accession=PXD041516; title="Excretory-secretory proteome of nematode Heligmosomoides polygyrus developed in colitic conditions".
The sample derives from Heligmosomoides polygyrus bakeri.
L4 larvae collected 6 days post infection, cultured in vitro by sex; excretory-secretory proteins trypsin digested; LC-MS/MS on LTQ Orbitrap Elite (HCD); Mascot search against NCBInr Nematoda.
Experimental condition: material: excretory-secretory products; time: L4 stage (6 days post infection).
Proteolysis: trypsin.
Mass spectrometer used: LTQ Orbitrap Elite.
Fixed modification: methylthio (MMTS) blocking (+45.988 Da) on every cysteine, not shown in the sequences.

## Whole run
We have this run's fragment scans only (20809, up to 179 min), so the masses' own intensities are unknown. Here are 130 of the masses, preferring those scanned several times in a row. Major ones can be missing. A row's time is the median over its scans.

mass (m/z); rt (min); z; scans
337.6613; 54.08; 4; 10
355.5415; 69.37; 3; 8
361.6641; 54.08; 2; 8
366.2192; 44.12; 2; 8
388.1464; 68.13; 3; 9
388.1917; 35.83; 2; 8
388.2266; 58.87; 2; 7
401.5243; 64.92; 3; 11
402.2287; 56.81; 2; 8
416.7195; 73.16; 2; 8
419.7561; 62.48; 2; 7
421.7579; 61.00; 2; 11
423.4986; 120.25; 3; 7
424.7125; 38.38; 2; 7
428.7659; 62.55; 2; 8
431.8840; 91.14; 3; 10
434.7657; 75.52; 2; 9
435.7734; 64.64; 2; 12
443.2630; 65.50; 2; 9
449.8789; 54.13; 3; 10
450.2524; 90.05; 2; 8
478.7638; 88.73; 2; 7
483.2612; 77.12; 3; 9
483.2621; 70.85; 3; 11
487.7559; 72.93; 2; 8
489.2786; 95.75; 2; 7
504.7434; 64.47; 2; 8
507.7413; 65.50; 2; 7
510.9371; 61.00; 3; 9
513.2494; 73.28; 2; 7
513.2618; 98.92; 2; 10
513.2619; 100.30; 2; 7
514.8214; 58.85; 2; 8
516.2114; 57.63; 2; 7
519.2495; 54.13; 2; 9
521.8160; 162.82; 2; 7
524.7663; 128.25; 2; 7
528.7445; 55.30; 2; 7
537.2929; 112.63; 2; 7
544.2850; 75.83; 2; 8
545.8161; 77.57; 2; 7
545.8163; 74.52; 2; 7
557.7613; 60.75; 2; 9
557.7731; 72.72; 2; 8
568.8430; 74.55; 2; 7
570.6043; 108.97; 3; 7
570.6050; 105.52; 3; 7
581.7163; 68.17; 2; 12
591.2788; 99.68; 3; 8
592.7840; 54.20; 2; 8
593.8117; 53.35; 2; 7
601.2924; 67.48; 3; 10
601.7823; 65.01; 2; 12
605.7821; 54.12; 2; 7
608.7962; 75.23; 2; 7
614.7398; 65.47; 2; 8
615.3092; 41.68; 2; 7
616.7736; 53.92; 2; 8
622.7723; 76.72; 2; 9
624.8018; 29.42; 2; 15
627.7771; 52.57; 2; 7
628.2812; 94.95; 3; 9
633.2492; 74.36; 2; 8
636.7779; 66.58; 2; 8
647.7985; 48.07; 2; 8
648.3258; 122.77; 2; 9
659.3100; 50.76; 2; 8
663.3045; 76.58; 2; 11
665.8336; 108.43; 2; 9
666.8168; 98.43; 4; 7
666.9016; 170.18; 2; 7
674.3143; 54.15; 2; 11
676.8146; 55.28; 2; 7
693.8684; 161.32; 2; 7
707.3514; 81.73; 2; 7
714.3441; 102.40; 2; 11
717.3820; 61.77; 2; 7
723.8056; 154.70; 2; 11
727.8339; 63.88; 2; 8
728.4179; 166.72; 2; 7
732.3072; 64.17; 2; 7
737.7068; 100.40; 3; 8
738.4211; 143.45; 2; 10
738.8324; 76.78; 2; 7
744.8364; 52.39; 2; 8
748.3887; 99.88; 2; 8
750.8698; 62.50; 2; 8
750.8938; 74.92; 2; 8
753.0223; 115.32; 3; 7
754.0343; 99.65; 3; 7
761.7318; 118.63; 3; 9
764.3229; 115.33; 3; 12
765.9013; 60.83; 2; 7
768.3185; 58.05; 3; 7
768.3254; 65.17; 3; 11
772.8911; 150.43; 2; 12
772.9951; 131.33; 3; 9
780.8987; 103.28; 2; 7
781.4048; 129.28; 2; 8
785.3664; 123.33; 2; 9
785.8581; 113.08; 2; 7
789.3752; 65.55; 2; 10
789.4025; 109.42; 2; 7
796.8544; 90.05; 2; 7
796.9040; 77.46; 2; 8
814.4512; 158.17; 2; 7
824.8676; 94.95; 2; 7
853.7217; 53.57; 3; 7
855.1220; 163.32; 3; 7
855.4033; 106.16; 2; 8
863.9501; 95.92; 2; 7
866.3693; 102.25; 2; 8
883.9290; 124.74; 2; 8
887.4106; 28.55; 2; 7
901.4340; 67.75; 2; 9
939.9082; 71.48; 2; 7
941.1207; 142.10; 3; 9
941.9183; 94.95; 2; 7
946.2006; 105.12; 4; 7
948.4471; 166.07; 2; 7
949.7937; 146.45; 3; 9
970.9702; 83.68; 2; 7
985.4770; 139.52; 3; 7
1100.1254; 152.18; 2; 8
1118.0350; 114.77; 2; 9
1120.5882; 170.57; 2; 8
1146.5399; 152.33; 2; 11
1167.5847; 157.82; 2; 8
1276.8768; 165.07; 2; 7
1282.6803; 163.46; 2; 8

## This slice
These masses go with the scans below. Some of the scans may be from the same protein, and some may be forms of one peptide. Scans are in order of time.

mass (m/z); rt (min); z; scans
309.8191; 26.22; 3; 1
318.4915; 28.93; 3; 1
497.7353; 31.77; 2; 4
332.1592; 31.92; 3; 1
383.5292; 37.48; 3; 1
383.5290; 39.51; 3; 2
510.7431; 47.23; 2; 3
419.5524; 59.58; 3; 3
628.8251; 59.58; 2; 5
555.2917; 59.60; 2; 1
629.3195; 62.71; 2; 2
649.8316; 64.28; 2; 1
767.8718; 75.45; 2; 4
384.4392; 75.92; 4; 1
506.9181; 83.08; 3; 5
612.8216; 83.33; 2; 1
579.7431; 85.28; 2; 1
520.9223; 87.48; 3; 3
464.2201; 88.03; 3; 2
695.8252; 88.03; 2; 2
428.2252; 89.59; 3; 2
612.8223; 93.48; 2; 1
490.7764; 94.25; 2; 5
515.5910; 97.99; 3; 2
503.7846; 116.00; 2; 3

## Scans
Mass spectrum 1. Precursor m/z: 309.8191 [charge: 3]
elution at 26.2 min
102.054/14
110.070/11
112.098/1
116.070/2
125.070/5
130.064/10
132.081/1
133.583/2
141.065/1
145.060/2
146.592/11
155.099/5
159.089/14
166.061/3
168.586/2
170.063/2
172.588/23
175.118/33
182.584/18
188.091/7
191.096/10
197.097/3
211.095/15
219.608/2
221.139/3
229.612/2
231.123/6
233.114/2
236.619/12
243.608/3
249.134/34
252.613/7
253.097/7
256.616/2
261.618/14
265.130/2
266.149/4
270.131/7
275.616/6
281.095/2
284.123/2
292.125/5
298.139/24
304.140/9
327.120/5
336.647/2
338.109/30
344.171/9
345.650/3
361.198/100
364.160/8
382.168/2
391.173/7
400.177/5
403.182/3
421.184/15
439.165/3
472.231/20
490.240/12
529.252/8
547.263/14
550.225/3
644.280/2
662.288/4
Candidates, best first:
1) KHDGEWR - 99%
Source protein: SnoaL-like domain-containing protein (HPBE_LOCUS351, A0A183F2I9)
Explained peaks:
* 102.054 = immonium E
* 110.070 = immonium H
* 125.070 = b2-NH3^2
* 133.583 = b2^2
* 159.089 = immonium W
* 172.588 = y2-NH3^2
* 175.118 = y1
* 182.584 = b3-NH3^2
* 191.096 = b3^2
* 211.095 = b4-NH3^2
* 219.608 = b4^2
* 236.619 = y3-H2O^2
* 249.134 = b2-NH3
* 265.130 = y4-H2O^2
* 275.616 = b5-NH3^2
* 304.140 = p-NH3^3
* 344.171 = y2-NH3
* 361.198 = y2
* 364.160 = b3-NH3
* 391.173 = y6-H2O^2
* 400.177 = y6^2
* 421.184 = b4-NH3
* 472.231 = y3-H2O
* 490.240 = y3
* 529.252 = y4-H2O
* 547.263 = y4
* 550.225 = b5-NH3
* 644.280 = y5-H2O
* 662.288 = y5

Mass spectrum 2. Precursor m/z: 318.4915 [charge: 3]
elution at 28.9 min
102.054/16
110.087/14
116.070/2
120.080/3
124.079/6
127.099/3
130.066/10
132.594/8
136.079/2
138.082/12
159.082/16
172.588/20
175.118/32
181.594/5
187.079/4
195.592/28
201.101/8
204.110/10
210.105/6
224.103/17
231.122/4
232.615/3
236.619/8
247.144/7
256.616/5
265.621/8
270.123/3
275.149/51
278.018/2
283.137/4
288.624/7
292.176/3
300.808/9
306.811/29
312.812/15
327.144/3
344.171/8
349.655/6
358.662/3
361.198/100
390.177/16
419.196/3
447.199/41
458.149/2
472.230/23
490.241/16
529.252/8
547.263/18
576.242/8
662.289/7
Relative to scan 1, this peptide measures about 26.02 Da heavier. Recurring here: that scan's y1, y2, y3, y4 and y5. Moved by the same mass, divided by the ion's charge: that scan's b4^2 to 232.615.
Candidates, best first:
1) (+26)-KHDGEWR - 85%
Source protein: SnoaL-like domain-containing protein (HPBE_LOCUS351, A0A183F2I9)
Explained peaks:
* 102.054 = immonium E
* 172.588 = y2-NH3^2
* 175.118 = y1
* 195.592 = b3-NH3^2
* 224.103 = b4-NH3^2
* 232.615 = b4^2
* 236.619 = y3-H2O^2
* 265.621 = y4-NH3^2
* 275.149 = b2-NH3
* 288.624 = b5-NH3^2
* 292.176 = b2
* 312.812 = p-NH3^3
* 344.171 = y2-NH3
* 361.198 = y2
* 390.177 = b6^2
* 447.199 = b4-NH3
* 472.230 = y3-H2O
* 490.241 = y3
* 529.252 = y4-H2O
* 547.263 = y4
* 576.242 = b5-NH3
* 662.289 = y5

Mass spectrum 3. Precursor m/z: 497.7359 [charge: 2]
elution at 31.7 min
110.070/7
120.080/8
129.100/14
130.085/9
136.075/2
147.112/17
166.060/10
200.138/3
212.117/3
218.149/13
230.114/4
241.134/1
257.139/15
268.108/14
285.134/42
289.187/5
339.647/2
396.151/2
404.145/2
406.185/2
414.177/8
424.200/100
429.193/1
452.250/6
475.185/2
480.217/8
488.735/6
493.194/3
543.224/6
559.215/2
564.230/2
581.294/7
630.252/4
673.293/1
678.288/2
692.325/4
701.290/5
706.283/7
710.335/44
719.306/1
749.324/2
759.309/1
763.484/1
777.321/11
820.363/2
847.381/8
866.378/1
Candidates, best first:
1) FHEEYAAK - 99%
Source protein: SnoaL-like domain-containing protein (HPBE_LOCUS351, A0A183F2I9)
Explained peaks:
* 110.070 = immonium H
* 120.080 = immonium F
* 130.085 = y1-NH3
* 136.075 = immonium Y
* 147.112 = y1
* 200.138 = y2-H2O
* 218.149 = y2
* 257.139 = a2
* 285.134 = b2
* 289.187 = y3
* 396.151 = internal HEE
* 414.177 = b3
* 424.200 = y7^2
* 452.250 = y4
* 488.735 = p-H2O^2
* 493.194 = internal EEYA
* 543.224 = b4
* 559.215 = internal HEEY
* 581.294 = y5
* 678.288 = a5
* 692.325 = y6-H2O
* 706.283 = b5
* 710.335 = y6
* 749.324 = a6
* 759.309 = b6-H2O
* 777.321 = b6

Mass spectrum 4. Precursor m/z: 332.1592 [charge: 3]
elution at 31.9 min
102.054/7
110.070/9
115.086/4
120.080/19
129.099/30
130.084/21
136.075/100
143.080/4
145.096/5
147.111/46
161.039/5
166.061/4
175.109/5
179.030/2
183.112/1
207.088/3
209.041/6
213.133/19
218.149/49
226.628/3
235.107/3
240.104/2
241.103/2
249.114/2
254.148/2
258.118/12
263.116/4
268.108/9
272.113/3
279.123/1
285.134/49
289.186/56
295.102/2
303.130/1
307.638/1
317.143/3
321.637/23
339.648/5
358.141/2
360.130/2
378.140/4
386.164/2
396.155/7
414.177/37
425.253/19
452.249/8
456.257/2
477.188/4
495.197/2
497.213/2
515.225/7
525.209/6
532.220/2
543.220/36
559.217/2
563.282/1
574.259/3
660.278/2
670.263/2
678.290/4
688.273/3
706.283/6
Same neutral mass as scan 3, in a different charge state and at about the same time. Recurring here: scan 3's b2, b3, b4, b5, y1, y2, y3 and y4.
Candidates, best first:
1) FHEEYAAK - 99%
Source protein: SnoaL-like domain-containing protein (HPBE_LOCUS351, A0A183F2I9)
Explained peaks:
* 102.054 = immonium E
* 110.070 = immonium H
* 115.086 = internal AA-CO
* 120.080 = immonium F
* 130.084 = y1-NH3
* 136.075 = immonium Y
* 143.080 = internal AA
* 145.096 = y3^2
* 147.111 = y1
* 218.149 = y2
* 226.628 = y4^2
* 235.107 = internal YA
* 272.113 = b4^2
* 285.134 = b2
* 289.186 = y3
* 414.177 = b3
* 452.249 = y4
* 515.225 = a4
* 525.209 = b4-H2O
* 543.220 = b4
* 559.217 = internal HEEY
* 563.282 = y5-H2O
* 678.290 = a5
* 688.273 = b5-H2O
* 706.283 = b5

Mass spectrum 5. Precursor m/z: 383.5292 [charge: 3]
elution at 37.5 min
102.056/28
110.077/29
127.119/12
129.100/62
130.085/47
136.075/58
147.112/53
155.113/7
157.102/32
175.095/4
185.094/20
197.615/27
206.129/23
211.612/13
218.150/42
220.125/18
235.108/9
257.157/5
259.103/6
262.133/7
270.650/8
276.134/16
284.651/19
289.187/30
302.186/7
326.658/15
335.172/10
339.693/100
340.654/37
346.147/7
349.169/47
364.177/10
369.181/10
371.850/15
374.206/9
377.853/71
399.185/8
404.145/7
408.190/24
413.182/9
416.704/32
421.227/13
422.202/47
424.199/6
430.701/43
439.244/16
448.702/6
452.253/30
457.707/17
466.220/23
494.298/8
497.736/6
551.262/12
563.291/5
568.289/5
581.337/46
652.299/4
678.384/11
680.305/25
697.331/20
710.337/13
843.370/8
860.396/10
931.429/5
Compared with scan 3, this peptide measures about 154.11 Da heavier. The peaks in common include that scan's y1, y2, y3, y4, y6 and y7^2. Shifted by that mass: scan 3's b2 to 439.244 (b3 here), b3 to 568.289 (b4 here), b4 to 697.331 (b5 here), b5 to 860.396 (b6 here), b6 to 931.429 (b7 here).
Candidates, best first:
1) (+26)-KFHEEYAAK - 90%
Source protein: SnoaL-like domain-containing protein (HPBE_LOCUS351, A0A183F2I9)
Explained peaks:
* 102.056 = immonium E
* 130.085 = y1-NH3
* 136.075 = immonium Y
* 147.112 = y1
* 211.612 = b3-NH3^2
* 218.150 = y2
* 220.125 = b3^2
* 235.108 = internal YA
* 276.134 = b4-NH3^2
* 284.651 = b4^2
* 289.187 = y3
* 302.186 = b2
* 340.654 = b5-NH3^2
* 349.169 = b5^2
* 377.853 = p-NH3^3
* 424.199 = y7^2
* 430.701 = b6^2
* 439.244 = b3
* 452.253 = y4
* 457.707 = b7-NH3^2
* 466.220 = b7^2
* 497.736 = y8^2
* 551.262 = b4-NH3
* 568.289 = b4
* 680.305 = b5-NH3
* 697.331 = b5
* 710.337 = y6
* 843.370 = b6-NH3
* 860.396 = b6
* 931.429 = b7

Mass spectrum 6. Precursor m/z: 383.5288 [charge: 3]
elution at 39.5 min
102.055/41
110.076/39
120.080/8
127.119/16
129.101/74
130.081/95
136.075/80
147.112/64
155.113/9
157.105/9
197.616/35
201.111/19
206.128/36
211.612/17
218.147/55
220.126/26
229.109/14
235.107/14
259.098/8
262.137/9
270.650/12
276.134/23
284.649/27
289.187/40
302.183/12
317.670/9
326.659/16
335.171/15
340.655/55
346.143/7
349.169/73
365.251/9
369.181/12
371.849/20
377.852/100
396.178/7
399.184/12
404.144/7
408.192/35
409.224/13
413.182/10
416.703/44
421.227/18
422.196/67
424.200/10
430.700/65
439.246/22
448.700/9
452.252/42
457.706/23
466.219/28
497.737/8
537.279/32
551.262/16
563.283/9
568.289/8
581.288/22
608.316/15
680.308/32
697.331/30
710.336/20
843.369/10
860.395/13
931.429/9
Same precursor as scan 5, but 2 min later. Shared peaks include that scan's b7^2, y1, y2, y3, y4, y6, y7^2 and y8^2.
Candidates, best first:
1) (+26)-KFHEEYAAK - 90%
Source protein: SnoaL-like domain-containing protein (HPBE_LOCUS351, A0A183F2I9)
Explained peaks:
* 102.055 = immonium E
* 120.080 = immonium F
* 129.101 = y1-H2O
* 136.075 = immonium Y
* 147.112 = y1
* 211.612 = b3-NH3^2
* 218.147 = y2
* 220.126 = b3^2
* 235.107 = internal YA
* 276.134 = b4-NH3^2
* 284.649 = b4^2
* 289.187 = y3
* 302.183 = b2
* 340.655 = b5-NH3^2
* 349.169 = b5^2
* 377.852 = p-NH3^3
* 424.200 = y7^2
* 430.700 = b6^2
* 439.246 = b3
* 452.252 = y4
* 457.706 = b7-NH3^2
* 466.219 = b7^2
* 497.737 = y8^2
* 551.262 = b4-NH3
* 563.283 = y5-H2O
* 568.289 = b4
* 581.288 = y5
* 680.308 = b5-NH3
* 697.331 = b5
* 710.336 = y6
* 843.369 = b6-NH3
* 860.395 = b6
* 931.429 = b7

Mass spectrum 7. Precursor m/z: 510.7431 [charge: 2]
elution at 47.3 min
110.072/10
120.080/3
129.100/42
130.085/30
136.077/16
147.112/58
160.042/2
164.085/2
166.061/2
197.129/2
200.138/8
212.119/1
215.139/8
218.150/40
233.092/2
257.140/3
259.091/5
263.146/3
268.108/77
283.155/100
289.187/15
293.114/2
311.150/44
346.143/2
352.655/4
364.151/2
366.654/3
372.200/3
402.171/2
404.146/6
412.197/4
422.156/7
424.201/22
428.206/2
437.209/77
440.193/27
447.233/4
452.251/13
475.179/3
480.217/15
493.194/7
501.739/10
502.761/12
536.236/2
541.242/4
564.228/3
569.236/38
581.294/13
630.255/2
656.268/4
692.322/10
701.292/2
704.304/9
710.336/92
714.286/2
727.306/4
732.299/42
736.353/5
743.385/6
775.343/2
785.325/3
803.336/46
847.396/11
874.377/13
Compared with scan 3, this peptide measures about 26.01 Da heavier. Shared peaks include that scan's y1, y2, y3, y4, y5, y6 and y7^2. Shifted by that mass: that scan's b2 to 311.150, b3 to 440.193, b4 to 569.236, b5 to 732.299, b6 to 803.336.
Candidates, best first:
1) (+26)-FHEEYAAK - 85%
Source protein: SnoaL-like domain-containing protein (HPBE_LOCUS351, A0A183F2I9)
Explained peaks:
* 110.072 = immonium H
* 120.080 = immonium F
* 130.085 = y1-NH3
* 136.077 = immonium Y
* 147.112 = y1
* 200.138 = y2-H2O
* 218.150 = y2
* 259.091 = internal EE
* 283.155 = a2
* 289.187 = y3
* 293.114 = internal EY
* 311.150 = b2
* 346.143 = internal EYA-H2O
* 364.151 = internal EYA
* 366.654 = b5^2
* 402.171 = b6^2
* 404.146 = internal EEY-H2O
* 412.197 = a3
* 422.156 = internal EEY
* 424.201 = y7^2
* 440.193 = b3
* 452.251 = y4
* 493.194 = internal EEYA
* 501.739 = p-H2O^2
* 541.242 = a4
* 569.236 = b4
* 581.294 = y5
* 692.322 = y6-H2O
* 704.304 = a5
* 710.336 = y6
* 714.286 = b5-H2O
* 732.299 = b5
* 775.343 = a6
* 785.325 = b6-H2O
* 803.336 = b6
* 847.396 = y7
* 874.377 = b7

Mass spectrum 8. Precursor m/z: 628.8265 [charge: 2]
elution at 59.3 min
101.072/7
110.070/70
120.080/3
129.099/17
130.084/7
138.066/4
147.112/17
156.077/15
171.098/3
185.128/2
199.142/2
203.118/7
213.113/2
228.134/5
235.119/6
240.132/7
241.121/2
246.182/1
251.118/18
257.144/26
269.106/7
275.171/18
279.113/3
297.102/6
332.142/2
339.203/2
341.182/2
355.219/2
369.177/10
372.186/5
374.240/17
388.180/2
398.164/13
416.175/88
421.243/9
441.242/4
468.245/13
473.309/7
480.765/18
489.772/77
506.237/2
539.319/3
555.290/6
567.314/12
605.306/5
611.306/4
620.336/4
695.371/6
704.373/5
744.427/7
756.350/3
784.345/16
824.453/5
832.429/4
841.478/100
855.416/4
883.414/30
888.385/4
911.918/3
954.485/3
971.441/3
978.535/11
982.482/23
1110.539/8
Candidates, best first:
1) FMHPDGVVVQK - 99%
Source protein: SnoaL-like domain-containing protein (HPBE_LOCUS351, A0A183F2I9)
Explained peaks:
* 101.072 = immonium Q
* 110.070 = immonium H
* 120.080 = immonium F
* 130.084 = y1-NH3
* 147.112 = y1
* 199.142 = internal VV
* 228.134 = internal VQ
* 235.119 = internal HP
* 269.106 = internal MH
* 275.171 = y2
* 279.113 = b2
* 369.177 = internal PDGV
* 374.240 = y3
* 388.180 = a3
* 398.164 = b3-H2O
* 416.175 = b3
* 421.243 = y8^2
* 468.245 = internal PDGVV
* 473.309 = y4
* 480.765 = y9-H2O^2
* 489.772 = y9^2
* 555.290 = y10^2
* 567.314 = internal PDGVVV
* 744.427 = y7
* 756.350 = a7
* 784.345 = b7
* 824.453 = y8-NH3
* 841.478 = y8
* 855.416 = a8
* 883.414 = b8
* 954.485 = a9
* 978.535 = y9
* 982.482 = b9
* 1110.539 = b10

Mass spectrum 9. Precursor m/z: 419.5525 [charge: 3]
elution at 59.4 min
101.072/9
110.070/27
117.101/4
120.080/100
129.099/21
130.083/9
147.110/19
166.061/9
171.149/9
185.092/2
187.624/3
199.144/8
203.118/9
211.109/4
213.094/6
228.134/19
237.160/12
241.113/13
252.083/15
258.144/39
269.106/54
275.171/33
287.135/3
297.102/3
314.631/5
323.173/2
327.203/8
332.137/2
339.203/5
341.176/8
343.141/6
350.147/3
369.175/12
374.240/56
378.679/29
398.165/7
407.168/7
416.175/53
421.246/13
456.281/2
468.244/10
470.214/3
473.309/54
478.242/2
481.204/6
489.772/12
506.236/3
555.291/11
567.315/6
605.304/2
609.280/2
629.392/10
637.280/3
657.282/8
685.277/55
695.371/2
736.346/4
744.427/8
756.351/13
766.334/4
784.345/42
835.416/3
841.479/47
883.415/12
Same neutral mass as scan 8, at another charge and at about the same time. Recurring here: that scan's y2, y3, y4, y7, y8, y8^2, y9^2 and y10^2.
Candidates, best first:
1) FMHPDGVVVQK - 99%
Source protein: SnoaL-like domain-containing protein (HPBE_LOCUS351, A0A183F2I9)
Explained peaks:
* 101.072 = immonium Q
* 110.070 = immonium H
* 120.080 = immonium F
* 171.149 = internal VV-CO
* 187.624 = y3^2
* 199.144 = internal VV
* 228.134 = internal VQ
* 237.160 = y4^2
* 241.113 = internal MH-CO
* 258.144 = y2-NH3
* 269.106 = internal MH
* 275.171 = y2
* 314.631 = b5^2
* 327.203 = internal VVQ
* 343.141 = b6^2
* 350.147 = internal HPD
* 369.175 = internal PDGV
* 374.240 = y3
* 398.165 = b3-H2O
* 407.168 = internal HPDG
* 416.175 = b3
* 421.246 = y8^2
* 456.281 = y4-NH3
* 468.244 = internal PDGVV
* 473.309 = y4
* 489.772 = y9^2
* 555.291 = y10^2
* 567.315 = internal PDGVVV
* 657.282 = a6
* 685.277 = b6
* 744.427 = y7
* 756.351 = a7
* 766.334 = b7-H2O
* 784.345 = b7
* 841.479 = y8
* 883.415 = b8

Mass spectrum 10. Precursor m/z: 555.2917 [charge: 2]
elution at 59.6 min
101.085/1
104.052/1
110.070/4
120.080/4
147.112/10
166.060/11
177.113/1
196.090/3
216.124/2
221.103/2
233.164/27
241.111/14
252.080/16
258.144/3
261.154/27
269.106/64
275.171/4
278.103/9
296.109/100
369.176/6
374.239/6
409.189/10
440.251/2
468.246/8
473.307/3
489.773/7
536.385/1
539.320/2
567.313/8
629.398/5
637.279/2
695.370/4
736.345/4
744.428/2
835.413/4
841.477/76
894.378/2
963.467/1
Against scan 9, the neutral mass is about 147.07 Da lighter. Shared peaks include scan 9's y2, y3, y4, y7, y8 and y9^2. Moved by the same mass: scan 9's b3 to 269.106 (b2 here), b7 to 637.279 (b6 here), b8 to 736.345 (b7 here).
Candidates, best first:
1) MHPDGVVVQK - 99%
Source protein: SnoaL-like domain-containing protein (HPBE_LOCUS351, A0A183F2I9)
Explained peaks:
* 104.052 = immonium M
* 110.070 = immonium H
* 147.112 = y1
* 241.111 = a2
* 258.144 = y2-NH3
* 269.106 = b2
* 275.171 = y2
* 369.176 = internal PDGV
* 374.239 = y3
* 468.246 = internal PDGVV
* 473.307 = y4
* 489.773 = y9^2
* 567.313 = internal PDGVVV
* 629.398 = y6
* 637.279 = b6
* 736.345 = b7
* 744.428 = y7
* 835.413 = b8
* 841.477 = y8
* 963.467 = b9

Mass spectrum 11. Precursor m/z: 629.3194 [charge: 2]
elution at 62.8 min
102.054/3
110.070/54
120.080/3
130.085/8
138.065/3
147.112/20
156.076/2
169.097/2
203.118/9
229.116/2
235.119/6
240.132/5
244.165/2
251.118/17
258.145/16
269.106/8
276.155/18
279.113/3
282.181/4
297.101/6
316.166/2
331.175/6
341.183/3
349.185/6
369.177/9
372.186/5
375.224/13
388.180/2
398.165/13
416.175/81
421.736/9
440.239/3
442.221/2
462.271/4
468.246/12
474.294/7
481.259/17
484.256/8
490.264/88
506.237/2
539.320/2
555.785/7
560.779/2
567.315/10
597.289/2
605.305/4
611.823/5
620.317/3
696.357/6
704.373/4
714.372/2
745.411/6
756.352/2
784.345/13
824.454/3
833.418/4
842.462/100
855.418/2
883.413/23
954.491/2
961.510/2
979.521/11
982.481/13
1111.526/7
Compared with scan 8, the neutral mass is about 0.99 Da heavier. Shared peaks include scan 8's b2, b3, b7, b8, b9 and y1. Moved by the same mass: that scan's b10 to 1111.526, y2 to 276.155, y3 to 375.224, y4 to 474.294, y7 to 745.411.
Candidates, best first:
1) FMHPDGVVVQ(deam)K - 99%
Source protein: SnoaL-like domain-containing protein (HPBE_LOCUS351, A0A183F2I9)
Explained peaks:
* 110.070 = immonium H
* 120.080 = immonium F
* 130.085 = y1-NH3
* 147.112 = y1
* 229.116 = internal VQ(deam)
* 235.119 = internal HP
* 251.118 = a2
* 258.145 = y2-H2O
* 269.106 = internal MH
* 276.155 = y2
* 279.113 = b2
* 369.177 = internal PDGV
* 375.224 = y3
* 388.180 = a3
* 398.165 = b3-H2O
* 416.175 = b3
* 421.736 = y8^2
* 468.246 = internal PDGVV
* 474.294 = y4
* 481.259 = y9-H2O^2
* 490.264 = y9^2
* 555.785 = y10^2
* 567.315 = internal PDGVVV
* 620.317 = p-H2O^2
* 745.411 = y7
* 756.352 = a7
* 784.345 = b7
* 824.454 = y8-H2O
* 842.462 = y8
* 855.418 = a8
* 883.413 = b8
* 954.491 = a9
* 961.510 = y9-H2O
* 979.521 = y9
* 982.481 = b9
* 1111.526 = b10

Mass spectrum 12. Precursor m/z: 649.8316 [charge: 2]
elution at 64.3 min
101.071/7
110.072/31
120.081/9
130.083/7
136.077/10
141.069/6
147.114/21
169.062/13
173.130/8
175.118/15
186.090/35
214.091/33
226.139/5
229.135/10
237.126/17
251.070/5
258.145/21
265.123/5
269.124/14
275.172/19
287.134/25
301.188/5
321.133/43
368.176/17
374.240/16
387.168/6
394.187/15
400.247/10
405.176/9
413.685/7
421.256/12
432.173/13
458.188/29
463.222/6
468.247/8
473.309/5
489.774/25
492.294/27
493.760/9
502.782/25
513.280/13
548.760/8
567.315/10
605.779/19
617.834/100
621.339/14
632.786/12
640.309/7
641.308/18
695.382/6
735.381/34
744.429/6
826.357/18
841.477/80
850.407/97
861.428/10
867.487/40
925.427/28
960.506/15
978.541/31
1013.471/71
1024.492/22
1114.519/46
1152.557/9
Relative to scan 8, this peptide measures about 42.01 Da heavier. Shared peaks include that scan's y1, y2, y3, y4, y7, y8, y9 and y9^2. Moved by the same mass: scan 8's b2 to 321.133, b3 to 458.188, b7 to 826.357, b8 to 925.427, b9 to 1024.492.
Candidates, best first:
1) (+26)-FM(ox)HPDGVVVQK - 80%
Source protein: SnoaL-like domain-containing protein (HPBE_LOCUS351, A0A183F2I9), if the peptide is right
Explained peaks:
* 101.071 = immonium Q
* 110.072 = immonium H
* 120.081 = immonium F
* 147.114 = y1
* 258.145 = y2-NH3
* 275.172 = y2
* 321.133 = b2
* 374.240 = y3
* 394.187 = b3-CH4SO
* 413.685 = b7^2
* 458.188 = b3
* 463.222 = b8^2
* 468.247 = internal PDGVV
* 473.309 = y4
* 489.774 = y9^2
* 567.315 = internal PDGVVV
* 617.834 = p-CH4SO^2
* 744.429 = y7
* 826.357 = b7
* 841.477 = y8
* 861.428 = b8-CH4SO
* 925.427 = b8
* 978.541 = y9
* 1024.492 = b9
* 1152.557 = b10

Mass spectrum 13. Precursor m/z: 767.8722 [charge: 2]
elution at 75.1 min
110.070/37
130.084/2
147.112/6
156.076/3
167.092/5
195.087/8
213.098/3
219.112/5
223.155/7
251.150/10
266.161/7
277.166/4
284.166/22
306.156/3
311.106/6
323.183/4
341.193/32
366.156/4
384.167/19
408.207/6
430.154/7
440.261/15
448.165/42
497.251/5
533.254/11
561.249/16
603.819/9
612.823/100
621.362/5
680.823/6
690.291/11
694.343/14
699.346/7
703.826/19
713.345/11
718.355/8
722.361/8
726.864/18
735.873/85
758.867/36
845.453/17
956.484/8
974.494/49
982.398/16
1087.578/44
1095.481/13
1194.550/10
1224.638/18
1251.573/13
Candidates, best first:
1) M(ox)YHIEYEIVGHK - 99%
Source protein: SnoaL-like domain-containing protein (HPBE_LOCUS351, A0A183F2I9)
Explained peaks:
* 110.070 = immonium H
* 130.084 = y1-NH3
* 147.112 = y1
* 167.092 = internal GH-CO
* 195.087 = internal GH
* 223.155 = internal HI-CO
* 251.150 = internal HI
* 266.161 = y2-H2O
* 311.106 = b2
* 323.183 = y3-H2O
* 341.193 = y3
* 384.167 = b3-CH4SO
* 430.154 = b3-H2O
* 440.261 = y4
* 448.165 = b3
* 497.251 = b4-CH4SO
* 533.254 = a4
* 561.249 = b4
* 603.819 = y10-H2O^2
* 612.823 = y10^2
* 690.291 = b5
* 735.873 = p-CH4SO^2
* 758.867 = p-H2O^2
* 845.453 = y7
* 956.484 = y8-H2O
* 974.494 = y8
* 982.398 = b7
* 1087.578 = y9
* 1095.481 = b8
* 1194.550 = b9
* 1224.638 = y10
* 1251.573 = b10

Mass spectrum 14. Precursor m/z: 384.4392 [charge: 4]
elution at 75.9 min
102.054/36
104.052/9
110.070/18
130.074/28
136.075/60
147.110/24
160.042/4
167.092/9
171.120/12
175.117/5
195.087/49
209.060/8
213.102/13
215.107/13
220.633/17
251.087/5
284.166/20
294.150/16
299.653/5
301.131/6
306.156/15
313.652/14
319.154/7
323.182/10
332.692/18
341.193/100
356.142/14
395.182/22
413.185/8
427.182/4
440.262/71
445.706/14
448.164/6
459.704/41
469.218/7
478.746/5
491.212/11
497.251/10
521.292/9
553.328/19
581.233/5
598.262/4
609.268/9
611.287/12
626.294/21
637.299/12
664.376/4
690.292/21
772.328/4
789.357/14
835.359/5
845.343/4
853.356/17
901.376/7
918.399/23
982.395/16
The same neutral mass as scan 13, in a different charge state. The peaks in common include that scan's b3, b5, b7, y1, y3 and y4.
Candidates, best first:
1) M(ox)YHIEYEIVGHK - 99%
Source protein: SnoaL-like domain-containing protein (HPBE_LOCUS351, A0A183F2I9)
Explained peaks:
* 102.054 = immonium E
* 104.052 = immonium M
* 110.070 = immonium H
* 136.075 = immonium Y
* 147.110 = y1
* 167.092 = internal GH-CO
* 195.087 = internal GH
* 220.633 = y4^2
* 301.131 = internal YH
* 323.182 = y3-H2O
* 332.692 = y6-H2O^2
* 341.193 = y3
* 427.182 = b6^2
* 440.262 = y4
* 448.164 = b3
* 478.746 = y8-H2O^2
* 497.251 = b4-CH4SO
* 626.294 = b10^2
* 664.376 = y6-H2O
* 690.292 = b5
* 789.357 = b6-CH4SO
* 853.356 = b6
* 918.399 = b7-CH4SO
* 982.395 = b7

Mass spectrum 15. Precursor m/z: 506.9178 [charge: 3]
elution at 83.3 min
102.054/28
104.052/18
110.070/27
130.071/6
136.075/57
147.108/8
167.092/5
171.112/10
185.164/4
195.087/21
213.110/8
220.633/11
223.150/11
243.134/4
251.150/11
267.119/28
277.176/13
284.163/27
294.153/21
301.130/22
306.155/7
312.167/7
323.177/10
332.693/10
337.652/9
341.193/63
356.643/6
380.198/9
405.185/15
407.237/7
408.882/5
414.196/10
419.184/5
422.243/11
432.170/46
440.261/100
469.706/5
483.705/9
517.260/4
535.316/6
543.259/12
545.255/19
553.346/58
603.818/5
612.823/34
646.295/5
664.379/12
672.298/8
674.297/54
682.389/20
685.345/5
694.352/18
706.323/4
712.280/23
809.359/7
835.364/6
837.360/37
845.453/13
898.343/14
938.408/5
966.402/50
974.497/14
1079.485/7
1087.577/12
Compared with scan 14, this peptide measures about 16.00 Da lighter. Recurring here: scan 14's y3, y4 and y4^2. Moved by the same mass, divided by the ion's charge: scan 14's b3 to 432.170, b5 to 674.297, b6 to 837.360, b6^2 to 419.184, b7 to 966.402.
Candidates, best first:
1) MYHIEYEIVGHK - 99%
Source protein: SnoaL-like domain-containing protein (HPBE_LOCUS351, A0A183F2I9)
Explained peaks:
* 102.054 = immonium E
* 104.052 = immonium M
* 110.070 = immonium H
* 136.075 = immonium Y
* 167.092 = internal GH-CO
* 195.087 = internal GH
* 220.633 = y4^2
* 243.134 = internal IE
* 251.150 = internal HI
* 267.119 = a2
* 277.176 = y5^2
* 301.130 = internal YH
* 332.693 = y6-H2O^2
* 337.652 = b5^2
* 341.193 = y3
* 408.882 = y10^3
* 419.184 = b6^2
* 432.170 = b3
* 440.261 = y4
* 483.705 = b7^2
* 517.260 = a4
* 543.259 = internal YHIE
* 545.255 = b4
* 553.346 = y5
* 603.818 = y10-H2O^2
* 612.823 = y10^2
* 664.379 = y6-H2O
* 674.297 = b5
* 682.389 = y6
* 685.345 = y11-H2O^2
* 694.352 = y11^2
* 809.359 = a6
* 837.360 = b6
* 845.453 = y7
* 938.408 = a7
* 966.402 = b7
* 974.497 = y8
* 1079.485 = b8
* 1087.577 = y9

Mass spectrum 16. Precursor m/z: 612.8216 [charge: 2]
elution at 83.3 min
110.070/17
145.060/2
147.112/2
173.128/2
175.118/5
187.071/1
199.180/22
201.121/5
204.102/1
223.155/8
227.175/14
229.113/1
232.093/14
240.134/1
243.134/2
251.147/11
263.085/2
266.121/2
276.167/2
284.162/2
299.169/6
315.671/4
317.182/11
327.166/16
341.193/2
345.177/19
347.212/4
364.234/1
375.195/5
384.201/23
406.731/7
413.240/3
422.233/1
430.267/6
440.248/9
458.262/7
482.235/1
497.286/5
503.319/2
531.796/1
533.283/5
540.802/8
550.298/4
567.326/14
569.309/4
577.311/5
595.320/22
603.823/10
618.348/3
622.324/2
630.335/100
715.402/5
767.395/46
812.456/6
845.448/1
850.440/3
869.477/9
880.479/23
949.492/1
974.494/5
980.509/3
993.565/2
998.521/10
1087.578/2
Relative to scan 15, the neutral mass is about 294.10 Da lighter. Recurring here: scan 15's y3, y7, y8 and y9. Shifted by that mass: that scan's b4 to 251.147 (b2 here).
Candidates, best first:
1) HIEYEIVGHK - 55%
Source protein: SnoaL-like domain-containing protein (HPBE_LOCUS351, A0A183F2I9), if the peptide is right
Explained peaks:
* 110.070 = immonium H
* 147.112 = y1
* 223.155 = a2
* 251.147 = b2
* 341.193 = y3
* 603.823 = p-H2O^2
* 845.448 = y7
* 974.494 = y8
* 1087.578 = y9

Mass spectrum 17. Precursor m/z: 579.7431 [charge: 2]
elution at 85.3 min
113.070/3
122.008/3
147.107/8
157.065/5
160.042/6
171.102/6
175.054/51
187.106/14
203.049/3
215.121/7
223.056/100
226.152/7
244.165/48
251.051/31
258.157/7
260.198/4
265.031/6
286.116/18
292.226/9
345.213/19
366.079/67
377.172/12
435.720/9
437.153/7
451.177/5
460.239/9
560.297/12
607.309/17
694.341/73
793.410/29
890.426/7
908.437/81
Candidates, best first:
1) TCDVSFDTPK - 99%
Source protein: SnoaL-like domain-containing protein (HPBE_LOCUS351, A0A183F2I9)
Explained peaks:
* 187.106 = internal VS
* 223.056 = a2
* 244.165 = y2
* 251.051 = b2
* 265.031 = internal CD
* 345.213 = y3
* 366.079 = b3
* 460.239 = y4
* 607.309 = y5
* 694.341 = y6
* 793.410 = y7
* 890.426 = y8-H2O
* 908.437 = y8

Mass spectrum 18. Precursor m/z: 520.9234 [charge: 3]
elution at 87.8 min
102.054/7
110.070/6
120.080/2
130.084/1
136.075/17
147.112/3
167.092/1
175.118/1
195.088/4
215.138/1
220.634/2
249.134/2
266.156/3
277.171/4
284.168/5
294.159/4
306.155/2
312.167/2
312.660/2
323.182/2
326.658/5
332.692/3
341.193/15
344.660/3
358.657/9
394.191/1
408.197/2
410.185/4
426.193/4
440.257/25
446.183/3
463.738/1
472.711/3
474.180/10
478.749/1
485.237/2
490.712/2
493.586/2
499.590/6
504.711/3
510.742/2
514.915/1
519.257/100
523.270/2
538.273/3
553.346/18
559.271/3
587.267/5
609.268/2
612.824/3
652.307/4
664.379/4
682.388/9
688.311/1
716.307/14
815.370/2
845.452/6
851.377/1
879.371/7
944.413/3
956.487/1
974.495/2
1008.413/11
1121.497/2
Compared with scan 13, the neutral mass is about 26.02 Da heavier. Recurring here: scan 13's y1, y3, y4, y7, y8 and y10^2. Moved by the same mass: scan 13's b3 to 474.180, b4 to 587.267, b5 to 716.307, b7 to 1008.413, b8 to 1121.497.
Candidates, best first:
1) (+26)-M(ox)YHIEYEIVGHK - 85%
Source protein: SnoaL-like domain-containing protein (HPBE_LOCUS351, A0A183F2I9)
Explained peaks:
* 102.054 = immonium E
* 110.070 = immonium H
* 136.075 = immonium Y
* 147.112 = y1
* 167.092 = internal GH-CO
* 195.088 = internal GH
* 220.634 = y4^2
* 284.168 = y2
* 294.159 = internal VGH
* 323.182 = y3-H2O
* 332.692 = y6-H2O^2
* 341.193 = y3
* 358.657 = b5^2
* 410.185 = b3-CH4SO
* 440.257 = y4
* 446.183 = a3
* 474.180 = b3
* 478.749 = y8-H2O^2
* 499.590 = p-CH4SO^3
* 504.711 = b7^2
* 514.915 = p-H2O^3
* 553.346 = y5
* 559.271 = a4
* 587.267 = b4
* 612.824 = y10^2
* 652.307 = b5-CH4SO
* 664.379 = y6-H2O
* 682.388 = y6
* 688.311 = a5
* 716.307 = b5
* 815.370 = b6-CH4SO
* 845.452 = y7
* 851.377 = a6
* 879.371 = b6
* 944.413 = b7-CH4SO
* 956.487 = y8-H2O
* 974.495 = y8
* 1008.413 = b7
* 1121.497 = b8

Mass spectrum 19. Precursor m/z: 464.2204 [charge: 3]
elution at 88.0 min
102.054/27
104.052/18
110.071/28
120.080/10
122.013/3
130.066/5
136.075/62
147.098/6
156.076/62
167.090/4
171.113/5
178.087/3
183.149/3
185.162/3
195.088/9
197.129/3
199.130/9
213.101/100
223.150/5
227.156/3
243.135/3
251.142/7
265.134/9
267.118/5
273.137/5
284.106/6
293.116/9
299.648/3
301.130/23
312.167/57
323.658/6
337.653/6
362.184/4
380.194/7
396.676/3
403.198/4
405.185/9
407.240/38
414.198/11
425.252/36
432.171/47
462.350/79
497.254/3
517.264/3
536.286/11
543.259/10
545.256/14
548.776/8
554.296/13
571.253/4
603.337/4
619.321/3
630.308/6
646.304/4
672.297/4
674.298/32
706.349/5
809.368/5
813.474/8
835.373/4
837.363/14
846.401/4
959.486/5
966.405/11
Relative to scan 15, this peptide measures about 128.09 Da lighter. Recurring here: that scan's b3, b4, b5, b5^2, b6 and b7. Shifted by that mass: that scan's y3 to 213.101 (y2 here), y4 to 312.167 (y3 here), y5 to 425.252 (y4 here), y6 to 554.296 (y5 here), y8 to 846.401 (y7 here).
Candidates, best first:
1) MYHIEYEIVGH - 99%
Source protein: SnoaL-like domain-containing protein (HPBE_LOCUS351, A0A183F2I9)
Explained peaks:
* 102.054 = immonium E
* 104.052 = immonium M
* 110.071 = immonium H
* 136.075 = immonium Y
* 156.076 = y1
* 195.088 = y2-H2O
* 213.101 = y2
* 243.135 = internal IE
* 267.118 = a2
* 273.137 = internal YH-CO
* 293.116 = internal EY
* 301.130 = internal YH
* 312.167 = y3
* 337.653 = b5^2
* 362.184 = internal HIE-H2O
* 380.194 = internal HIE
* 407.240 = y4-H2O
* 425.252 = y4
* 432.171 = b3
* 517.264 = a4
* 536.286 = y5-H2O
* 543.259 = internal YHIE
* 545.256 = b4
* 548.776 = y9^2
* 554.296 = y5
* 630.308 = y10^2
* 646.304 = a5
* 674.298 = b5
* 809.368 = a6
* 837.363 = b6
* 846.401 = y7
* 959.486 = y8
* 966.405 = b7

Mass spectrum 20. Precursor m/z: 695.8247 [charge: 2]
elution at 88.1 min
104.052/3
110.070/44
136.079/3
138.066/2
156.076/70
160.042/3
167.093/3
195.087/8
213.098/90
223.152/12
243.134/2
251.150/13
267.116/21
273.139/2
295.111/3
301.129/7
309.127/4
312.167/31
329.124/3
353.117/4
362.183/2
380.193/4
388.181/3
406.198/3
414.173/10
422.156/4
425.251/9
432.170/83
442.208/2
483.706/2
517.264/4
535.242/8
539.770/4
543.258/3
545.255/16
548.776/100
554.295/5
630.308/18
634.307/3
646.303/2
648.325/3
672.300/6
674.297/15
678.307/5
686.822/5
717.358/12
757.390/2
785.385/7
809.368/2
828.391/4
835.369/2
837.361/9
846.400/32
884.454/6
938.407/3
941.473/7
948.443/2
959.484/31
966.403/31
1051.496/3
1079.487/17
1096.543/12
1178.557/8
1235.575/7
Same neutral mass as scan 19, in a different charge state and at about the same time. Recurring here: scan 19's y2, y3, y4, y5, y7, y8, y9^2 and y10^2.
Candidates, best first:
1) MYHIEYEIVGH - 99%
Source protein: SnoaL-like domain-containing protein (HPBE_LOCUS351, A0A183F2I9)
Explained peaks:
* 104.052 = immonium M
* 110.070 = immonium H
* 138.066 = y1-H2O
* 156.076 = y1
* 195.087 = y2-H2O
* 213.098 = y2
* 243.134 = internal IE
* 251.150 = internal HI
* 267.116 = a2
* 295.111 = b2
* 301.129 = internal YH
* 312.167 = y3
* 362.183 = internal HIE-H2O
* 380.193 = internal HIE
* 406.198 = internal IEY
* 422.156 = internal EYE
* 425.251 = y4
* 432.170 = b3
* 483.706 = b7^2
* 517.264 = a4
* 535.242 = internal IEYE
* 539.770 = y9-H2O^2
* 543.258 = internal YHIE
* 545.255 = b4
* 548.776 = y9^2
* 554.295 = y5
* 630.308 = y10^2
* 646.303 = a5
* 674.297 = b5
* 686.822 = p-H2O^2
* 717.358 = y6
* 809.368 = a6
* 828.391 = y7-H2O
* 837.361 = b6
* 846.400 = y7
* 938.407 = a7
* 941.473 = y8-H2O
* 959.484 = y8
* 966.403 = b7
* 1051.496 = a8
* 1079.487 = b8
* 1096.543 = y9
* 1178.557 = b9
* 1235.575 = b10

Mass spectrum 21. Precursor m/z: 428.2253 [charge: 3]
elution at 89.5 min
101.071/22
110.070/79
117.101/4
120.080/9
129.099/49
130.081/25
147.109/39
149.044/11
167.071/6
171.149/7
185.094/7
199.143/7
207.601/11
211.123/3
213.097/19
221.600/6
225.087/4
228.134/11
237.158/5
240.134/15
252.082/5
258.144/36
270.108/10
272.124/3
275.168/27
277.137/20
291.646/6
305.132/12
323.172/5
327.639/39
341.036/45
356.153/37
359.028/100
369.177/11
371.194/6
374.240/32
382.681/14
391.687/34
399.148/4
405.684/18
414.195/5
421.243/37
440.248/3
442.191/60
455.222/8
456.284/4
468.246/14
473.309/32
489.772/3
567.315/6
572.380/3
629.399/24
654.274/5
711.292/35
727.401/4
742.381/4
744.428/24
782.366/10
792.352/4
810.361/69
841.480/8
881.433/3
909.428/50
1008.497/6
Compared with scan 8, this peptide measures about 26.02 Da heavier. Shared peaks include that scan's y2, y3, y4, y7, y8, y8^2 and y9^2. Moved by the same mass: that scan's b2 to 305.132, b3 to 442.191, b7 to 810.361, b8 to 909.428, b9 to 1008.497.
Candidates, best first:
1) (+26)-FMHPDGVVVQK - 85%
Source protein: SnoaL-like domain-containing protein (HPBE_LOCUS351, A0A183F2I9)
Explained peaks:
* 101.071 = immonium Q
* 110.070 = immonium H
* 120.080 = immonium F
* 171.149 = internal VV-CO
* 199.143 = internal VV
* 221.600 = b3^2
* 228.134 = internal VQ
* 237.158 = y4^2
* 258.144 = y2-NH3
* 270.108 = internal PDG
* 272.124 = internal DGV
* 275.168 = y2
* 277.137 = a2
* 305.132 = b2
* 327.639 = b5^2
* 356.153 = b6^2
* 369.177 = internal PDGV
* 371.194 = internal DGVV
* 374.240 = y3
* 405.684 = b7^2
* 414.195 = a3
* 421.243 = y8^2
* 442.191 = b3
* 455.222 = b8^2
* 456.284 = y4-NH3
* 468.246 = internal PDGVV
* 473.309 = y4
* 489.772 = y9^2
* 567.315 = internal PDGVVV
* 572.380 = y5
* 629.399 = y6
* 654.274 = b5
* 711.292 = b6
* 727.401 = y7-NH3
* 744.428 = y7
* 782.366 = a7
* 792.352 = b7-H2O
* 810.361 = b7
* 841.480 = y8
* 881.433 = a8
* 909.428 = b8
* 1008.497 = b9

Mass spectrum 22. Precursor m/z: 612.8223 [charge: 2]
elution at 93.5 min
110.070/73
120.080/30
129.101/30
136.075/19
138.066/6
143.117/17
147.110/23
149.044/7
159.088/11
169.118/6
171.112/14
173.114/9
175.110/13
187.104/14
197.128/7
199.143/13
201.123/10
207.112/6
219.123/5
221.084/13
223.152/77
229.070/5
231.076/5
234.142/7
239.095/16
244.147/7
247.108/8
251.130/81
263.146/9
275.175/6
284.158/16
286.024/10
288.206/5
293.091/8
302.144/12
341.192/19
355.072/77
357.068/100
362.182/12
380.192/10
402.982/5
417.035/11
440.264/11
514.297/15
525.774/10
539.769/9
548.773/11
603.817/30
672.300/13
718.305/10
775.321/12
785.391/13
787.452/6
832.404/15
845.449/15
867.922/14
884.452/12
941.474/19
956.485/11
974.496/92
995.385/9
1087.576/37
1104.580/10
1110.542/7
Compared with scan 15, this peptide measures about 294.10 Da lighter. Recurring here: scan 15's y3, y4, y7, y8 and y9. Shifted by that mass: that scan's b5 to 380.192 (b3 here), b7 to 672.300 (b5 here), b8 to 785.391 (b6 here).
Candidates, best first:
1) HIEYEIVGHK - 99%
Source protein: SnoaL-like domain-containing protein (HPBE_LOCUS351, A0A183F2I9)
Explained peaks:
* 110.070 = immonium H
* 129.101 = y1-H2O
* 136.075 = immonium Y
* 223.152 = a2
* 341.192 = y3
* 362.182 = b3-H2O
* 380.192 = b3
* 440.264 = y4
* 539.769 = b9^2
* 603.817 = p-H2O^2
* 672.300 = b5
* 785.391 = b6
* 845.449 = y7
* 884.452 = b7
* 941.474 = b8
* 956.485 = y8-H2O
* 974.496 = y8
* 1087.576 = y9

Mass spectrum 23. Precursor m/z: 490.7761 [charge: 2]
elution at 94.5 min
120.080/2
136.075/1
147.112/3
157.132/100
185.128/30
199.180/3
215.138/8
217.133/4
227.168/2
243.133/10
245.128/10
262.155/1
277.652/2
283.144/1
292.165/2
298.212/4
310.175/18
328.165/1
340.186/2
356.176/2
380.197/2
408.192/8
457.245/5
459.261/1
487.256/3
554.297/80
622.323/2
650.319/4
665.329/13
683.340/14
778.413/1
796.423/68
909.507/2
Candidates, best first:
1) AILEPFYK - 99%
Source protein: SnoaL-like domain-containing protein (HPBE_LOCUS351, A0A183F2I9)
Explained peaks:
* 120.080 = immonium F
* 136.075 = immonium Y
* 147.112 = y1
* 157.132 = a2
* 185.128 = b2
* 215.138 = internal LE-CO
* 217.133 = internal PF-CO
* 243.133 = internal LE
* 245.128 = internal PF
* 277.652 = y4^2
* 292.165 = y2-H2O
* 298.212 = b3
* 310.175 = y2
* 340.186 = internal LEP
* 408.192 = internal PFY
* 457.245 = y3
* 487.256 = internal LEPF
* 554.297 = y4
* 665.329 = y5-H2O
* 683.340 = y5
* 778.413 = y6-H2O
* 796.423 = y6
* 909.507 = y7

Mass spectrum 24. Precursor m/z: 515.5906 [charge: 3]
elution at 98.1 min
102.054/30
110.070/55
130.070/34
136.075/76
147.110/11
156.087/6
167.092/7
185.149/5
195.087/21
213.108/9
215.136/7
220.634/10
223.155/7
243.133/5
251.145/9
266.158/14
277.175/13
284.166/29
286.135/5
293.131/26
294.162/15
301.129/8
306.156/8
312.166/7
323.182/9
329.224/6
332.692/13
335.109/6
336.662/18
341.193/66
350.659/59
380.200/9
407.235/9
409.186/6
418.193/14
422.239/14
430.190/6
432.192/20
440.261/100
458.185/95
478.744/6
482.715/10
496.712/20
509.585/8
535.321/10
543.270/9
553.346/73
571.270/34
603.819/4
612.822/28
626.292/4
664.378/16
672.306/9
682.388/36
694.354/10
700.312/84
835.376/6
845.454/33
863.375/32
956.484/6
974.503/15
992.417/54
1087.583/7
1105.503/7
Relative to scan 18, this peptide measures about 16.00 Da lighter. The peaks in common include scan 18's y3, y4, y4^2, y5, y6, y7, y8 and y10^2. Shifted by that mass, divided by the ion's charge: that scan's b3 to 458.185, b4 to 571.270, b5 to 700.312, b5^2 to 350.659, b6 to 863.375.
Candidates, best first:
1) (+26)-MYHIEYEIVGHK - 85%
Source protein: SnoaL-like domain-containing protein (HPBE_LOCUS351, A0A183F2I9)
Explained peaks:
* 102.054 = immonium E
* 110.070 = immonium H
* 130.070 = a1
* 136.075 = immonium Y
* 167.092 = internal GH-CO
* 195.087 = internal GH
* 220.634 = y4^2
* 243.133 = internal IE
* 277.175 = y5^2
* 286.135 = b4^2
* 293.131 = a2
* 301.129 = internal YH
* 323.182 = y3-H2O
* 332.692 = y6-H2O^2
* 341.193 = y3
* 350.659 = b5^2
* 430.190 = a3
* 432.192 = b6^2
* 440.261 = y4
* 458.185 = b3
* 478.744 = y8-H2O^2
* 496.712 = b7^2
* 509.585 = p-H2O^3
* 553.346 = y5
* 571.270 = b4
* 603.819 = y10-H2O^2
* 612.822 = y10^2
* 664.378 = y6-H2O
* 682.388 = y6
* 694.354 = y11^2
* 700.312 = b5
* 835.376 = a6
* 845.454 = y7
* 863.375 = b6
* 956.484 = y8-H2O
* 974.503 = y8
* 992.417 = b7
* 1087.583 = y9
* 1105.503 = b8

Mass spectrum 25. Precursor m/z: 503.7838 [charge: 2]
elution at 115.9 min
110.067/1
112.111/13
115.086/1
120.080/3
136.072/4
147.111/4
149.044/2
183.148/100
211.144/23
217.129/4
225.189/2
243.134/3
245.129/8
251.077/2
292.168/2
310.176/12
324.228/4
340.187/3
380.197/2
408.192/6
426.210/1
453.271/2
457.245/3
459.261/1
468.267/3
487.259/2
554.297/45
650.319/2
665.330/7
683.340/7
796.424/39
Compared with scan 23, this peptide measures about 26.02 Da heavier. Recurring here: that scan's y1, y2, y3, y4, y5 and y6. Moved by the same mass: that scan's b2 to 211.144, b3 to 324.228.
Candidates, best first:
1) (+26)-AILEPFYK - 80%
Source protein: SnoaL-like domain-containing protein (HPBE_LOCUS351, A0A183F2I9), if the peptide is right
Explained peaks:
* 120.080 = immonium F
* 147.111 = y1
* 183.148 = a2
* 211.144 = b2
* 243.134 = internal LE
* 245.129 = internal PF
* 310.176 = y2
* 324.228 = b3
* 340.187 = internal LEP
* 408.192 = internal PFY
* 453.271 = b4
* 457.245 = y3
* 487.259 = internal LEPF
* 554.297 = y4
* 665.330 = y5-H2O
* 683.340 = y5
* 796.424 = y6

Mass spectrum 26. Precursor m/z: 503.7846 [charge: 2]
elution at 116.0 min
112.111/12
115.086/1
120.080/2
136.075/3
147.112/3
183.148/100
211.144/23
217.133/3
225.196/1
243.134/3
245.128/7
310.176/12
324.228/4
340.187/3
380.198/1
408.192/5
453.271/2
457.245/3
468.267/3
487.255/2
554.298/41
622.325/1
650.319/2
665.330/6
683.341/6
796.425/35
Against scan 23, this peptide measures about 26.02 Da heavier. Recurring here: scan 23's y1, y2, y3, y4, y5 and y6. Shifted by that mass: scan 23's b2 to 211.144, b3 to 324.228.
Candidates, best first:
1) (+26)-AILEPFYK - 75%
Source protein: SnoaL-like domain-containing protein (HPBE_LOCUS351, A0A183F2I9), if the peptide is right
Explained peaks:
* 120.080 = immonium F
* 136.075 = immonium Y
* 147.112 = y1
* 183.148 = a2
* 211.144 = b2
* 217.133 = internal PF-CO
* 243.134 = internal LE
* 245.128 = internal PF
* 310.176 = y2
* 324.228 = b3
* 340.187 = internal LEP
* 408.192 = internal PFY
* 453.271 = b4
* 457.245 = y3
* 487.255 = internal LEPF
* 554.298 = y4
* 665.330 = y5-H2O
* 683.341 = y5
* 796.425 = y6

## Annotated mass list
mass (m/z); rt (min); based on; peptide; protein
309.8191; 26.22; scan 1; KHDGEWR; SnoaL-like domain-containing protein (A0A183F2I9)
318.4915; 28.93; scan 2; (+26)-KHDGEWR; SnoaL-like domain-containing protein (A0A183F2I9)
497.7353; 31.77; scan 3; FHEEYAAK; SnoaL-like domain-containing protein (A0A183F2I9)
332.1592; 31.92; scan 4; FHEEYAAK; SnoaL-like domain-containing protein (A0A183F2I9)
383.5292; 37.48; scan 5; (+26)-KFHEEYAAK; SnoaL-like domain-containing protein (A0A183F2I9)
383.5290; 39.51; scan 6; (+26)-KFHEEYAAK; SnoaL-like domain-containing protein (A0A183F2I9)
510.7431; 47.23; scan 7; (+26)-FHEEYAAK; SnoaL-like domain-containing protein (A0A183F2I9)
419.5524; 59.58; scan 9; FMHPDGVVVQK; SnoaL-like domain-containing protein (A0A183F2I9)
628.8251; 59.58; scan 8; FMHPDGVVVQK; SnoaL-like domain-containing protein (A0A183F2I9)
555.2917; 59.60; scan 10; MHPDGVVVQK; SnoaL-like domain-containing protein (A0A183F2I9)
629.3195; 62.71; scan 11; FMHPDGVVVQ(deam)K; SnoaL-like domain-containing protein (A0A183F2I9)
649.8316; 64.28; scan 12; (+26)-FM(ox)HPDGVVVQK (uncertain); SnoaL-like domain-containing protein (A0A183F2I9), if the peptide is right
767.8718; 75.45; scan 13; M(ox)YHIEYEIVGHK; SnoaL-like domain-containing protein (A0A183F2I9)
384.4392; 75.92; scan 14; M(ox)YHIEYEIVGHK; SnoaL-like domain-containing protein (A0A183F2I9)
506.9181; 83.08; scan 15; MYHIEYEIVGHK; SnoaL-like domain-containing protein (A0A183F2I9)
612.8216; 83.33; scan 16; HIEYEIVGHK (uncertain); SnoaL-like domain-containing protein (A0A183F2I9), if the peptide is right
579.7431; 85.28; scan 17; TCDVSFDTPK; SnoaL-like domain-containing protein (A0A183F2I9)
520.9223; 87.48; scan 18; (+26)-M(ox)YHIEYEIVGHK; SnoaL-like domain-containing protein (A0A183F2I9)
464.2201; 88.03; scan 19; MYHIEYEIVGH; SnoaL-like domain-containing protein (A0A183F2I9)
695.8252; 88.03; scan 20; MYHIEYEIVGH; SnoaL-like domain-containing protein (A0A183F2I9)
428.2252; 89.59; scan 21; (+26)-FMHPDGVVVQK; SnoaL-like domain-containing protein (A0A183F2I9)
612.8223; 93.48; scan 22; HIEYEIVGHK; SnoaL-like domain-containing protein (A0A183F2I9)
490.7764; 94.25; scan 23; AILEPFYK; SnoaL-like domain-containing protein (A0A183F2I9)
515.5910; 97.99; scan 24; (+26)-MYHIEYEIVGHK; SnoaL-like domain-containing protein (A0A183F2I9)
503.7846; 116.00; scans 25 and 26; (+26)-AILEPFYK (uncertain); SnoaL-like domain-containing protein (A0A183F2I9), if the peptide is right

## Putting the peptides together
- Scans 1, 2, 3, 4, 5, 6, 7, 8, 9, 10, 11, 13, 14, 15, 17, 18, 19, 20, 21, 22, 23 and 24: 10 peptides of SnoaL-like domain-containing protein (HPBE_LOCUS351, A0A183F2I9). These scans cover residues 19-26, 43-53, 74-82, 111-120 and 133-151 of its 151 residues. Scans 12, 16, 25 and 26 may belong here too.